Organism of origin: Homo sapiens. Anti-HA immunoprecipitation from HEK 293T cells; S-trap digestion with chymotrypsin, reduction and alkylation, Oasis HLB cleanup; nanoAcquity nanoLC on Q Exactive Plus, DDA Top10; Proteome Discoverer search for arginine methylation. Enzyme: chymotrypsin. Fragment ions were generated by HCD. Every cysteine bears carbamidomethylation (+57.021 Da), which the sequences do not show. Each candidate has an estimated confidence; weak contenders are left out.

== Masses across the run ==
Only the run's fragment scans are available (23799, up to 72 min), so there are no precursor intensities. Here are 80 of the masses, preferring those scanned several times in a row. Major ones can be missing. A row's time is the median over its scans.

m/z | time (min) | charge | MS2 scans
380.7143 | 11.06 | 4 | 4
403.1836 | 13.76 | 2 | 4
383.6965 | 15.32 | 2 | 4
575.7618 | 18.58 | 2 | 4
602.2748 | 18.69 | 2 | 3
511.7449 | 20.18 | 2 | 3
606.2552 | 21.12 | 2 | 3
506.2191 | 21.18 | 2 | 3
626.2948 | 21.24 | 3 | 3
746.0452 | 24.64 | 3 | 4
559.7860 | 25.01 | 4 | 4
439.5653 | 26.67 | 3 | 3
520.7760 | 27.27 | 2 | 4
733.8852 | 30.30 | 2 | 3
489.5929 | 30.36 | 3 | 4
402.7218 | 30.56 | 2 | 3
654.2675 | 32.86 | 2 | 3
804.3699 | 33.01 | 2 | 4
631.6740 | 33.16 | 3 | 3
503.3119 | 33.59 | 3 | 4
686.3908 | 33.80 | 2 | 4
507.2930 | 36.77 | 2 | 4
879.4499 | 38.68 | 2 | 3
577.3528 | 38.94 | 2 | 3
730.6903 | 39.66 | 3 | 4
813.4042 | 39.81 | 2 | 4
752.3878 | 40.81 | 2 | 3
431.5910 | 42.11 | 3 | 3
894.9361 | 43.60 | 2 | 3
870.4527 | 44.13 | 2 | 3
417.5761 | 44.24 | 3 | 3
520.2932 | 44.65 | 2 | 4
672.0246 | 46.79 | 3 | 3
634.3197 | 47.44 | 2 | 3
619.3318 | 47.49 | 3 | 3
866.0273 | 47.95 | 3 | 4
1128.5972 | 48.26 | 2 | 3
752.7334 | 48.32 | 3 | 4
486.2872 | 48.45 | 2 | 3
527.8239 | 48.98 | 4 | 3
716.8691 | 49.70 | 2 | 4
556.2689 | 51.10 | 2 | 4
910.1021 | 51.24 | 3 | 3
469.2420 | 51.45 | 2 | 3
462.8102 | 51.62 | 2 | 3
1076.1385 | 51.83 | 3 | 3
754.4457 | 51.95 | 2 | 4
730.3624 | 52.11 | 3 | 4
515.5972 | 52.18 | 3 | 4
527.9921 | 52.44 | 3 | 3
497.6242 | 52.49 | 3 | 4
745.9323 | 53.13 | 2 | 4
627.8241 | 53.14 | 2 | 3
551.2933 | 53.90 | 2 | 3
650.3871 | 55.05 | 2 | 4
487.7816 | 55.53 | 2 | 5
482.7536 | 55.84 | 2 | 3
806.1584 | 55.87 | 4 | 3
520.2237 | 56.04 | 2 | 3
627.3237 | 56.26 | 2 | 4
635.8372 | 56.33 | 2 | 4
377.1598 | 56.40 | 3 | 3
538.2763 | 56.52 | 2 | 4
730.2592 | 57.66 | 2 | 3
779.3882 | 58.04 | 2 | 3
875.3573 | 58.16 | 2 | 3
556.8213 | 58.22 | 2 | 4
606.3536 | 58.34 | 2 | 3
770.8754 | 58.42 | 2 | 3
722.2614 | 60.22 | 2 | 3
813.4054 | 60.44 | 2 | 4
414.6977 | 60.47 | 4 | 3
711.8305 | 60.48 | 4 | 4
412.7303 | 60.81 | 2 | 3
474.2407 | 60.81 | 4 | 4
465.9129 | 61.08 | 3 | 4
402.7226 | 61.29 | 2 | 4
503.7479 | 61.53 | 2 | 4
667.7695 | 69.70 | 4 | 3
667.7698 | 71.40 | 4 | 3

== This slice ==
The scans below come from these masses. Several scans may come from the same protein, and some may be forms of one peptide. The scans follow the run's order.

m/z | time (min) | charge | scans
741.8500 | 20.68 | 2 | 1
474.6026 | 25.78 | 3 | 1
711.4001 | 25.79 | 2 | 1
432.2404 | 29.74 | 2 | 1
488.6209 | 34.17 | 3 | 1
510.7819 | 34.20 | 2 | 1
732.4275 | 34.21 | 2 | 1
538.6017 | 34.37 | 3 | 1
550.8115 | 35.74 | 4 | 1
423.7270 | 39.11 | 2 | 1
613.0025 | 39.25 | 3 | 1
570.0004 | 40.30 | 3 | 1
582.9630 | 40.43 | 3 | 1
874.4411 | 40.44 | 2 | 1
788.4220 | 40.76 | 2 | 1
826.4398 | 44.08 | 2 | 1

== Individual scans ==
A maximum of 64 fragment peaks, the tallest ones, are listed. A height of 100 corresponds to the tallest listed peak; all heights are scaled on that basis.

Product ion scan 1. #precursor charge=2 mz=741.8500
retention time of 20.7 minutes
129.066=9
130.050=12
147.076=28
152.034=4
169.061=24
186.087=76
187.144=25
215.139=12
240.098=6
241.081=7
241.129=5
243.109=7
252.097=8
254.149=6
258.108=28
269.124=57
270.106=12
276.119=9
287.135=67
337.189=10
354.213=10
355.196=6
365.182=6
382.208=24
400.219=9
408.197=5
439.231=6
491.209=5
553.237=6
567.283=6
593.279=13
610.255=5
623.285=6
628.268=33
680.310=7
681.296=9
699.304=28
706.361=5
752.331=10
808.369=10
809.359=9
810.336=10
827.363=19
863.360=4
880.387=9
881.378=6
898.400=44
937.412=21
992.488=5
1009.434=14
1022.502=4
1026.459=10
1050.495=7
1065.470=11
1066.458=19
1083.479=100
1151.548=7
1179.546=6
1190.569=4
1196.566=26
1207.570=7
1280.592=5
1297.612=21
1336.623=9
Sequences that fit:
1. GQTLGQAQAHSQEQ, confident, 99%
Matched peaks: y1-H2O = 129.066, y1-NH3 = 130.050, y1 = 147.076, b2-NH3 = 169.061, b2 = 186.087, internal TL-CO = 187.144, internal TL = 215.139, y2-H2O = 258.108, b3-H2O = 269.124, b3-NH3 = 270.106, y2 = 276.119, b3 = 287.135, b4-H2O = 382.208, b4 = 400.219, internal AQAH = 408.197, b5-H2O = 439.231, y4 = 491.209, b6-H2O = 567.283, y5-H2O = 610.255, y5 = 628.268, y6-H2O = 681.296, y6 = 699.304, y7-H2O = 809.359, y7-NH3 = 810.336, y7 = 827.363, y8-H2O = 880.387, y8-NH3 = 881.378, y8 = 898.400, b10 = 992.488, y9-NH3 = 1009.434, y9 = 1026.459, y10-H2O = 1065.470, y10-NH3 = 1066.458, y10 = 1083.479, y11-NH3 = 1179.546, y11 = 1196.566, b12 = 1207.570, y12-NH3 = 1280.592, y12 = 1297.612, b13 = 1336.623

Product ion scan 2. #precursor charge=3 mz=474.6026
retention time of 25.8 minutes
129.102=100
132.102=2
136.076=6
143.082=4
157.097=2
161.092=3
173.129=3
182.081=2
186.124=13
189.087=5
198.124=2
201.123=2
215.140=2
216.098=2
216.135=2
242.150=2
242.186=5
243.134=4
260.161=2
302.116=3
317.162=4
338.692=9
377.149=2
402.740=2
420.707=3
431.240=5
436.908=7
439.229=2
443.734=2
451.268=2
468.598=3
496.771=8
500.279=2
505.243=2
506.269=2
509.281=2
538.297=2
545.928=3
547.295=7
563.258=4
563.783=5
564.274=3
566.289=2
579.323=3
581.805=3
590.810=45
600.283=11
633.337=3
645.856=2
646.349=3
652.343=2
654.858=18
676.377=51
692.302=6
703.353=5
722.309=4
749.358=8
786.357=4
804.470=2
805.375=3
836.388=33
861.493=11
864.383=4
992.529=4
Sequences that fit:
1. IKSTMGKPQRLY, confident, 99%
Matched peaks: Imm-Y = 136.076, y1 = 182.081, b2 = 242.186, internal MGK = 317.162, y5^2 = 338.692, internal STMG = 377.149, y6^2 = 402.740, y11^3 = 436.908, y3 = 451.268, precursor-H2O^3 = 468.598, y8^2 = 496.771, y9^2 = 547.295, y4 = 579.323, y10-H2O^2 = 581.805, y10^2 = 590.810, y11-H2O^2 = 645.856, y11-NH3^2 = 646.349, y11^2 = 654.858, y5 = 676.377, y6 = 804.470, y7 = 861.493, y8 = 992.529

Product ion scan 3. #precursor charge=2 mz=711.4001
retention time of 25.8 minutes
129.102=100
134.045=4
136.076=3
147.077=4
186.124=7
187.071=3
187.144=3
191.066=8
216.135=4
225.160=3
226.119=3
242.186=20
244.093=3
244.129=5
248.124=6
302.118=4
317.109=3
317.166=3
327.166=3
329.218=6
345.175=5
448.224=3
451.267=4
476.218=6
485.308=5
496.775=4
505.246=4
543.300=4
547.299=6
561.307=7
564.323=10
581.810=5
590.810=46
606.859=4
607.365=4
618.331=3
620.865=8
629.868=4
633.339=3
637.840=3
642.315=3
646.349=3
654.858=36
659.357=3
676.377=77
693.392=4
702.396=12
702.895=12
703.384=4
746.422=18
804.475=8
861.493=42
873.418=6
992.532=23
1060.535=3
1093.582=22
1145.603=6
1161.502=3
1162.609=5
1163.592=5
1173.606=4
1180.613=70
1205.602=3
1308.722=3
The same neutral mass as scan 2, in a different charge state and at about the same time. Shared peaks include scan 2's y5, y6, y7, y8, y8^2, y9^2, y10^2 and y11^2.
Sequences that fit:
1. IKSTMGKPQRLY, confident, 99%
Matched peaks: Imm-Y = 136.076, internal GK = 186.124, internal KS = 216.135, b2-NH3 = 225.160, internal PQ = 226.119, b2 = 242.186, internal MGK = 317.166, b3 = 329.218, internal KSTM = 448.224, y3 = 451.267, y8^2 = 496.775, b5-H2O = 543.300, y9^2 = 547.299, b5 = 561.307, b10^2 = 564.323, y10-H2O^2 = 581.810, y10^2 = 590.810, b6 = 618.331, b11^2 = 620.865, y11-NH3^2 = 646.349, y11^2 = 654.858, y5-NH3 = 659.357, y5 = 676.377, precursor-H2O^2 = 702.396, precursor-H2O^2 iso1 = 702.895, b7 = 746.422, y6 = 804.475, y7 = 861.493, y8 = 992.532, y9 = 1093.582, y10-H2O = 1162.609, y10-NH3 = 1163.592, y10 = 1180.613

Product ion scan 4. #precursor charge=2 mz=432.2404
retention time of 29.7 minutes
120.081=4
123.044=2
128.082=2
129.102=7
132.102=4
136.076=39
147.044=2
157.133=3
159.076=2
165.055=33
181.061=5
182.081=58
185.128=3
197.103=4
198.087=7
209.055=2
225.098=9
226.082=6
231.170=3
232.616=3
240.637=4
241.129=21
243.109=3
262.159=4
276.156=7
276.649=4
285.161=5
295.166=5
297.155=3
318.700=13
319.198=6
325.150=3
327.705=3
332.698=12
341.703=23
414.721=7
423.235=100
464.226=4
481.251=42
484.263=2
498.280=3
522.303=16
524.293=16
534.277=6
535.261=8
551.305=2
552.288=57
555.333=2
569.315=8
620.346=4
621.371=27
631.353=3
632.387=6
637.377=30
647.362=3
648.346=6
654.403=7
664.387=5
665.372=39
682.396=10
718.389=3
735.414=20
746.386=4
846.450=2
Sequences that fit:
1. QNVRALY, confident, 99%
Matched peaks: Imm-Y = 136.076, internal AL-CO = 157.133, y1 = 182.081, internal AL = 185.128, b2-H2O = 225.098, b2-NH3 = 226.082, b4-H2O^2 = 240.637, b4-NH3^2 = 241.129, b2 = 243.109, b5-H2O^2 = 276.156, b5-NH3^2 = 276.649, b5^2 = 285.161, y2 = 295.166, b3-NH3 = 325.150, b6-H2O^2 = 332.698, b6^2 = 341.703, precursor-H2O^2 = 423.235, b4-NH3 = 481.251, b4 = 498.280, y4 = 522.303, b5-H2O = 551.305, b5-NH3 = 552.288, b5 = 569.315, y5 = 621.371, a6 = 654.403, b6-H2O = 664.387, b6-NH3 = 665.372, b6 = 682.396, y6-NH3 = 718.389, y6 = 735.414

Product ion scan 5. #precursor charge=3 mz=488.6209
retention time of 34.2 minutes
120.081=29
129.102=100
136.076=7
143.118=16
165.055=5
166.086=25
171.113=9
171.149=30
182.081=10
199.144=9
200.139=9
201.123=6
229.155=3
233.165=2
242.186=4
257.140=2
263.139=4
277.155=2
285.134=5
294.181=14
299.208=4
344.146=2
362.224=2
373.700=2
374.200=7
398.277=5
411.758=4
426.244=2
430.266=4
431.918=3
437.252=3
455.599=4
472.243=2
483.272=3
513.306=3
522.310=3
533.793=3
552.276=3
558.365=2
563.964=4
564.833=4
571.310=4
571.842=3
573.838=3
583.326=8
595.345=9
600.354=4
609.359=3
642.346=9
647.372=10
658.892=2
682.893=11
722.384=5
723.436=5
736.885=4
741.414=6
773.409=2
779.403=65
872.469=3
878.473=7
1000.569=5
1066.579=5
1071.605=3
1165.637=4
Sequences that fit:
1. VAKVDEVKSTIKF, confident, 99%
Matched peaks: Imm-F = 120.081, a2 = 143.118, y1 = 166.086, b2 = 171.113, y2-NH3 = 277.155, y2 = 294.181, b3 = 299.208, internal VDE = 344.146, y6^2 = 362.224, b4 = 398.277, y7^2 = 411.758, internal KSTI = 430.266, y11^3 = 431.918, y12^3 = 455.599, internal KVDE = 472.243, b5 = 513.306, y9^2 = 533.793, y10^2 = 583.326, y5 = 595.345, b6 = 642.346, y11^2 = 647.372, y12^2 = 682.893, y6 = 723.436, b7 = 741.414, y9 = 1066.579, y10 = 1165.637

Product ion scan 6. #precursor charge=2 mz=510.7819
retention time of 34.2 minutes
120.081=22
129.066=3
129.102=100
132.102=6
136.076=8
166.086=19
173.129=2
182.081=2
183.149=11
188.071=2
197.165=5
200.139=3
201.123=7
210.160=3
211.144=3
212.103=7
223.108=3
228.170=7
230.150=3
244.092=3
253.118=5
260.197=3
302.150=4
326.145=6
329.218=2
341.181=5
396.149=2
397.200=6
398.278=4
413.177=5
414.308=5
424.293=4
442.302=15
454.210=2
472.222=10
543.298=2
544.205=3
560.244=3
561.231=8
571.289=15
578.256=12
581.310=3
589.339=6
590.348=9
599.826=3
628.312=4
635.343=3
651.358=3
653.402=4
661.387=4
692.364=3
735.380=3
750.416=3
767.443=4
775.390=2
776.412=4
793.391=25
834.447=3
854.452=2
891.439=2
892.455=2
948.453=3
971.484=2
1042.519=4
Sequences that fit:
1. KVPDKMVGF, fairly confident, 95%
Matched peaks: Imm-F = 120.081, y1 = 166.086, b2-H2O = 210.160, b2-NH3 = 211.144, y2 = 223.108, b2 = 228.170, internal PDK = 341.181, y7^2 = 397.200, internal PDKM = 472.222, internal PDKMV = 571.289, y5 = 581.310, internal PDKMVG = 628.312, y7 = 793.391, y8 = 892.455

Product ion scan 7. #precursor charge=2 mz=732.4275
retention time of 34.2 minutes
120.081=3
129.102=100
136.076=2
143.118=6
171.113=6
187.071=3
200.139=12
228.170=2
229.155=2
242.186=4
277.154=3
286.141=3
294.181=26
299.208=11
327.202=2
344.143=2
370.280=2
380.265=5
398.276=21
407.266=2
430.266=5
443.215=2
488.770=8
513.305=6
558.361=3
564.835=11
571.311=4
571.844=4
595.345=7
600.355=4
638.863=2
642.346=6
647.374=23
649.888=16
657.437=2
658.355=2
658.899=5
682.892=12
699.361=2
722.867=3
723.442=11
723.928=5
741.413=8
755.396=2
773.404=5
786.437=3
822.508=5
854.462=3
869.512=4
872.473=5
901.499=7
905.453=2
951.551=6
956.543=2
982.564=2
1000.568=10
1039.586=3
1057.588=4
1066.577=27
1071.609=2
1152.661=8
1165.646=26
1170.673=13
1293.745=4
Same neutral mass as scan 5, in a different charge state and at about the same time. The peaks in common include scan 5's b7, y2, y5, y6, y9, y10, y11^2 and y12^2.
Sequences that fit:
1. VAKVDEVKSTIKF, confident, 99%
Matched peaks: Imm-F = 120.081, a2 = 143.118, b2 = 171.113, internal AK = 200.139, internal KV = 228.170, internal IK = 242.186, y2-NH3 = 277.154, y2 = 294.181, b3 = 299.208, internal VDE = 344.143, a4 = 370.280, b4-H2O = 380.265, b4 = 398.276, y3 = 407.266, internal KSTI = 430.266, internal VDEV = 443.215, b5 = 513.305, y5 = 595.345, y11-NH3^2 = 638.863, b6 = 642.346, y11^2 = 647.374, b12^2 = 649.888, y12^2 = 682.892, y6 = 723.442, b7 = 741.413, y7 = 822.508, b8 = 869.512, y8 = 951.551, b9 = 956.543, b10-H2O = 1039.586, b10 = 1057.588, y9 = 1066.577, b11-H2O = 1152.661, y10 = 1165.646, b11 = 1170.673, y11 = 1293.745

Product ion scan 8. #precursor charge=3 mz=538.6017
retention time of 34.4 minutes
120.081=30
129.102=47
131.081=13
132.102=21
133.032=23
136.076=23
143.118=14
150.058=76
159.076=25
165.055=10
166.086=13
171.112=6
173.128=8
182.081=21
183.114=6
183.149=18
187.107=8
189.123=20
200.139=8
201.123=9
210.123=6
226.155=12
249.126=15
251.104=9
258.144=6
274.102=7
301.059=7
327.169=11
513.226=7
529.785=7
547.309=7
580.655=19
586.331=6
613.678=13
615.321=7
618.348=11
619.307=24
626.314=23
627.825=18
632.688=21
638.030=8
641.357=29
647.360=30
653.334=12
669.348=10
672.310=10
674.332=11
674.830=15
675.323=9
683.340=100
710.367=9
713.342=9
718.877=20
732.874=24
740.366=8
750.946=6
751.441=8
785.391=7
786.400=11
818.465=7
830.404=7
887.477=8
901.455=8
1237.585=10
Sequences that fit:
1. KPDDGISPERAAQVM, confident, 99%
Matched peaks: y1 = 150.058, b2 = 226.155, y2 = 249.126, internal GIS = 258.144, b5 = 513.226, b12^2 = 619.307, b6 = 626.314, internal PERAAQ = 653.334, b13-H2O^2 = 674.332, b13-NH3^2 = 674.830, b13^2 = 683.340, b7 = 713.342, b14^2 = 732.874, y8 = 901.455

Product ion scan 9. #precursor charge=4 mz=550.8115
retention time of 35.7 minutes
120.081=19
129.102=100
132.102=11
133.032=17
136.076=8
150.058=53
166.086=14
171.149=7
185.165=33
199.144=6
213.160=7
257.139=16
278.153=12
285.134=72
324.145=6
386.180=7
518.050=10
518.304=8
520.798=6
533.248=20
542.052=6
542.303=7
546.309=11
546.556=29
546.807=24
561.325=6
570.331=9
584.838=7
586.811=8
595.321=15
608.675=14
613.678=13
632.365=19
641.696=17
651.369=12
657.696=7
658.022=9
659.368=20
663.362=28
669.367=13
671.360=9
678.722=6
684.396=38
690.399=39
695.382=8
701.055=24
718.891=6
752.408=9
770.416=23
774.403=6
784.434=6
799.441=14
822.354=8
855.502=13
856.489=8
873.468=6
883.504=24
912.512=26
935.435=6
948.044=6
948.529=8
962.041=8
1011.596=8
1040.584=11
Sequences that fit:
1. VIGRGGETIKQLQERTGVKM, confident, 99%
Matched peaks: y1 = 150.058, a2 = 185.165, b2 = 213.160, y2 = 278.153, precursor-H2O^4 = 546.309, precursor-NH3^4 = 546.556, precursor-NH3^4 iso1 = 546.807, b11-H2O^2 = 561.325, b11^2 = 570.331, y10-NH3^2 = 586.811, y10^2 = 595.321, b17^3 = 608.675, b18^3 = 641.696, y11^2 = 659.368, y18^3 = 663.362, b7 = 669.367, b19^3 = 684.396, y19^3 = 701.055, b8-H2O = 752.408, b8 = 770.416, a9 = 855.502, b9 = 883.504, b17^2 = 912.512, b18^2 = 962.041, b10 = 1011.596

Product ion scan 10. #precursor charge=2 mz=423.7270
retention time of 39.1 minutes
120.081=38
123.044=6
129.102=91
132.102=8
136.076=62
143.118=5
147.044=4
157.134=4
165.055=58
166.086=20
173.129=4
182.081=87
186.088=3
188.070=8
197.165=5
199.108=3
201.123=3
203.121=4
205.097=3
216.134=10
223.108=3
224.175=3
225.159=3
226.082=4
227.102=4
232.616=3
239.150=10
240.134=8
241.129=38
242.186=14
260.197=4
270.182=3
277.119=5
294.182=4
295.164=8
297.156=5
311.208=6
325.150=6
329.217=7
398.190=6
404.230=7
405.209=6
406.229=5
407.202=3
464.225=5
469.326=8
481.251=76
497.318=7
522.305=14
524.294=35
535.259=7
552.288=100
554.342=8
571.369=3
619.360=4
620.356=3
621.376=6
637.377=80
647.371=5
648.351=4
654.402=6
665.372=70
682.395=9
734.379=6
Against scan 4, the neutral mass is about 17.03 Da lighter. Shared peaks include that scan's y1, y2, y4 and y5. Moved by the same mass: scan 4's b2 to 226.082, b4 to 481.251, b5 to 552.288, b6 to 665.372.
Sequences that fit:
1. [Gln->pyro-Glu]-QNVRALY, confident, 99%
Matched peaks: Imm-Y = 136.076, y1 = 182.081, b2 = 226.082, b4-NH3^2 = 232.616, b4^2 = 241.129, y2 = 295.164, a3 = 297.156, b3 = 325.150, b4-NH3 = 464.225, b4 = 481.251, y4 = 522.305, a5 = 524.294, b5-NH3 = 535.259, b5 = 552.288, y5 = 621.376, a6 = 637.377, b6-NH3 = 648.351, b6 = 665.372

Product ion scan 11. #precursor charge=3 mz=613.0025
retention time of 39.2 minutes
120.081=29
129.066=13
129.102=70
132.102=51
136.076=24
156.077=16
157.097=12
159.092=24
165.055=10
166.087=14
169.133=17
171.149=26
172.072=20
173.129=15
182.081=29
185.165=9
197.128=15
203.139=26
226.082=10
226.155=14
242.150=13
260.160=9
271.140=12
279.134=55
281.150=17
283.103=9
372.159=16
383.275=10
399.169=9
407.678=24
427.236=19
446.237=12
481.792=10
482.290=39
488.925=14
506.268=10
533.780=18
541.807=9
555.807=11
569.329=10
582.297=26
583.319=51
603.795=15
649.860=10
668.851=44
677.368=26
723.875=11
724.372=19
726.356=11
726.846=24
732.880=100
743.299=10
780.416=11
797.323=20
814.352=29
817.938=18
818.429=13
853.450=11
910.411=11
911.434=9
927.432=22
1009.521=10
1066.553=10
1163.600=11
Sequences that fit:
1. GVQKRPLDDGVGNQLGAL, fairly confident, 90%
Matched peaks: a2 = 129.102, y1 = 132.102, b2 = 157.097, y2 = 203.139, y3-H2O = 242.150, y3 = 260.160, internal VGN = 271.140, b10^2 = 533.780, b11^2 = 583.319, b13^2 = 668.851, b14-H2O^2 = 723.875, b14-NH3^2 = 724.372, b14^2 = 732.880, b15-H2O^2 = 780.416, b16^2 = 817.938, b17^2 = 853.450, b10 = 1066.553

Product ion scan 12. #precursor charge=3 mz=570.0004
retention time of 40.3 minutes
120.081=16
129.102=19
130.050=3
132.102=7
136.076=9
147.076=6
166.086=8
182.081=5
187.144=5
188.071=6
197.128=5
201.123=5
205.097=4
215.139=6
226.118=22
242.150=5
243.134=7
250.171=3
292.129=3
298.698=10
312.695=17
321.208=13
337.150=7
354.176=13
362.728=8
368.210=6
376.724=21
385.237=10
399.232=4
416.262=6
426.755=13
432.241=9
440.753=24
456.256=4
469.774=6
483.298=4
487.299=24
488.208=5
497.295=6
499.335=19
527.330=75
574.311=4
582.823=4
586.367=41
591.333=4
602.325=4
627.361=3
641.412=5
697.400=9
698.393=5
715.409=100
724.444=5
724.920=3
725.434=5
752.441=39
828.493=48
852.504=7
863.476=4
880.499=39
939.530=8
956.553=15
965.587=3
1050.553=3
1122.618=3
Sequences that fit:
1. TIRGVPQQIEVARQL, confident, 99%
Matched peaks: y1 = 132.102, a2 = 187.144, b2-H2O = 197.128, b2 = 215.139, internal PQ = 226.118, y2-H2O = 242.150, y2-NH3 = 243.134, b6^2 = 312.695, internal PQQ = 354.176, b7-NH3^2 = 368.210, b7^2 = 376.724, y3-NH3 = 399.232, y3 = 416.262, b8-NH3^2 = 432.241, b8^2 = 440.753, internal EVAR = 456.256, y8-H2O^2 = 469.774, y4 = 487.299, b9^2 = 497.295, a5 = 499.335, b5 = 527.330, y10-NH3^2 = 582.823, y5 = 586.367, y10^2 = 591.333, y6-H2O = 697.400, y6 = 715.409, a7 = 724.444, b13^2 = 724.920, b7 = 752.441, y7 = 828.493, a8 = 852.504, b8-NH3 = 863.476, b8 = 880.499, y8-NH3 = 939.530, y8 = 956.553, b10 = 1122.618

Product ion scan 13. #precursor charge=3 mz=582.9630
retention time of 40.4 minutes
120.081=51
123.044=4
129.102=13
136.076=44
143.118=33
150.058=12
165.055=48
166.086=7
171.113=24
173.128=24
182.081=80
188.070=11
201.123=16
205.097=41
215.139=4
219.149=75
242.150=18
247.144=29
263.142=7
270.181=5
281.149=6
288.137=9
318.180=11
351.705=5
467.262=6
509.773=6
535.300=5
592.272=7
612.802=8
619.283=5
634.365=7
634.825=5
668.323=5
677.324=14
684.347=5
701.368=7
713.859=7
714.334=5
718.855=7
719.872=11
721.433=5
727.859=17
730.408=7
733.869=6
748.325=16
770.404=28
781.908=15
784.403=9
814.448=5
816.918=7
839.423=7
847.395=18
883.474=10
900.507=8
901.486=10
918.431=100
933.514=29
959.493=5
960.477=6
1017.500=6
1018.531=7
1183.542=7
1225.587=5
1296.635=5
Sequences that fit:
1. AVAVGHVKMTDDELVY, confident, 99%
Matched peaks: Imm-Y = 136.076, a2 = 143.118, b2 = 171.113, y1 = 182.081, b3 = 242.150, internal VAV = 270.181, y2 = 281.149, b6 = 535.300, b12^2 = 612.802, b7 = 634.365, b13-H2O^2 = 668.323, b13^2 = 677.324, b14^2 = 733.869

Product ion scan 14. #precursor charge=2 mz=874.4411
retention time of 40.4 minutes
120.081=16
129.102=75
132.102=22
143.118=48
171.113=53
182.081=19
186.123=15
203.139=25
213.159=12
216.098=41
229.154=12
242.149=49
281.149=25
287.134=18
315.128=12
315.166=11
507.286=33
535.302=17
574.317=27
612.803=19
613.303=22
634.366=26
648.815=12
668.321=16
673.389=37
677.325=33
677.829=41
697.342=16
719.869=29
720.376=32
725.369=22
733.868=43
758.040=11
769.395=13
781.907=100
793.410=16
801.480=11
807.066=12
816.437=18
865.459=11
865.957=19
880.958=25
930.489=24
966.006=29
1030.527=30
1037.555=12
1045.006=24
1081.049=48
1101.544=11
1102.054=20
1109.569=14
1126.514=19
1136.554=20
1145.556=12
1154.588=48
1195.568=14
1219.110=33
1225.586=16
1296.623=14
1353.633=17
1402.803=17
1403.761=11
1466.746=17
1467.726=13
Sequences that fit:
1. AVAVGHVKMTDDELVY picked at isotope +1, confident, 99%
Matched peaks: a2 = 143.118, b2 = 171.113, y1 = 182.081, b3 = 242.149, y2 = 281.149, b6 = 535.302, b12^2 = 612.803, b12^2 iso1 = 613.303, b7 = 634.366, b13-H2O^2 = 668.321, b13^2 = 677.325, b13^2 iso1 = 677.829, b14^2 = 733.868, b11 = 1109.569, b13 = 1353.633

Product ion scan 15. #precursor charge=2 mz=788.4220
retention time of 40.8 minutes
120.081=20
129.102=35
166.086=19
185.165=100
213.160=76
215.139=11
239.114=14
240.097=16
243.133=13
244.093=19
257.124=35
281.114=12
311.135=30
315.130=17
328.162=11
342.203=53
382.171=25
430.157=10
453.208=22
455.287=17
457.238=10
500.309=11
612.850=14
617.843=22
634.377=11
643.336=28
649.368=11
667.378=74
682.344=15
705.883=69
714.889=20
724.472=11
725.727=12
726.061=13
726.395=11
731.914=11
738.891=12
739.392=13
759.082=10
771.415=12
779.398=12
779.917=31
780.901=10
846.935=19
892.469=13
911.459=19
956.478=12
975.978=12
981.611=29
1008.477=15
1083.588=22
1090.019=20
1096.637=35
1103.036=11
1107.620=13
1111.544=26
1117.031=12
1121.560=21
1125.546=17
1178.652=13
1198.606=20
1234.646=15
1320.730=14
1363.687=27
Sequences that fit:
1. VLEIIREKDQADF, confident, 99%
Matched peaks: Imm-F = 120.081, y1 = 166.086, a2 = 185.165, b2 = 213.160, internal LE-CO = 215.139, internal LE = 243.133, internal DQ = 244.093, y2 = 281.114, internal DQA = 315.130, b3 = 342.203, internal DQAD = 430.157, b4 = 455.287, b10^2 = 612.850, y11^2 = 682.344, b12^2 = 705.883, b6 = 724.472, y12^2 = 738.891, y12^2 iso1 = 739.392, precursor-NH3^2 = 779.917, b8 = 981.611, y8 = 1008.477, b9 = 1096.637, y9 = 1121.560, y10 = 1234.646, y11 = 1363.687

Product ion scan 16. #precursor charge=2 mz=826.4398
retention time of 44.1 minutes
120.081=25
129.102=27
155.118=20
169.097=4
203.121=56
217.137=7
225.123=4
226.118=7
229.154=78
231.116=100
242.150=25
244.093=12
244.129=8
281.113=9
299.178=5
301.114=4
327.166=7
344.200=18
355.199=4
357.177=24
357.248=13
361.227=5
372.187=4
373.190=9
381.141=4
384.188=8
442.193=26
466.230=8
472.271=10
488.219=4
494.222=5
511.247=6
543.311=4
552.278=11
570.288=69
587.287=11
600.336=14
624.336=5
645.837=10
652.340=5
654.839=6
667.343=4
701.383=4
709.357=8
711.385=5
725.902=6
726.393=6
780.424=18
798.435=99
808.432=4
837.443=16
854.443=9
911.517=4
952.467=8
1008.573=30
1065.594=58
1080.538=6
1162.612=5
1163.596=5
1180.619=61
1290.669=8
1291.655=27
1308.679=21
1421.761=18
Sequences that fit:
1. VMIQDGPLPTGADKPL, confident, 99%
Matched peaks: a2 = 203.121, y2 = 229.154, b2 = 231.116, internal IQ = 242.150, internal QD = 244.093, internal DK = 244.129, internal QDG = 301.114, internal PTGA = 327.166, b3 = 344.200, internal IQD = 357.177, y3 = 357.248, internal GADK = 372.187, internal MIQ = 373.190, internal PTGAD = 442.193, internal MIQD = 488.219, y5 = 543.311, internal PTGADK = 570.288, b5 = 587.287, y6 = 600.336, y13-H2O^2 = 645.837, y13^2 = 654.839, y7 = 701.383, y14^2 = 711.385, y8-H2O = 780.424, y8 = 798.435, b8 = 854.443, y9 = 911.517, y10 = 1008.573, y11 = 1065.594, y13-H2O = 1290.669, y13-NH3 = 1291.655, y13 = 1308.679, y14 = 1421.761

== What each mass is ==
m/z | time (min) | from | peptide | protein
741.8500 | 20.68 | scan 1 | GQTLGQAQAHSQEQ | FUBP3
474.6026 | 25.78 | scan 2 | IKSTMGKPQRLY | RPL10A
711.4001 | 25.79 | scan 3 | IKSTMGKPQRLY | RPL10A
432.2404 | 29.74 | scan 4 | QNVRALY | RPL10A
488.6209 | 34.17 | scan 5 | VAKVDEVKSTIKF | RPL10A
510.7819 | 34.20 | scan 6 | KVPDKMVGF | FUBP3
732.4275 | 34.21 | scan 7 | VAKVDEVKSTIKF | RPL10A
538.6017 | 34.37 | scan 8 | KPDDGISPERAAQVM | FUBP3
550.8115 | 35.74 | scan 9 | VIGRGGETIKQLQERTGVKM | FUBP3
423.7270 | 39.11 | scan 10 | [Gln->pyro-Glu]-QNVRALY | RPL10A
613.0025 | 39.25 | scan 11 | GVQKRPLDDGVGNQLGAL | FUBP3
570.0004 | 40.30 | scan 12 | TIRGVPQQIEVARQL | FUBP3
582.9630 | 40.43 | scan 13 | AVAVGHVKMTDDELVY | RPL10A
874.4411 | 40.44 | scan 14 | AVAVGHVKMTDDELVY picked at isotope +1 | RPL10A
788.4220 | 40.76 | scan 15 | VLEIIREKDQADF | FUBP3
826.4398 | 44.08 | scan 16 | VMIQDGPLPTGADKPL | FUBP3

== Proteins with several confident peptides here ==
- Scans 1, 6, 8, 9, 11, 12, 15 and 16: 8 peptides of Far upstream element-binding protein 3 (FUBP3, Q96I24). These scans cover residues 54-71, 83-91, 177-212, 228-240, 290-304, 406-420 and 559-572 of its 572 residues.
- Scans 2, 3, 4, 5, 7, 10, 13 and 14: 4 peptides of Large ribosomal subunit protein uL1 (RPL10A, P62906). These scans cover residues 145-157, 166-181 and 199-217 of its 217 residues.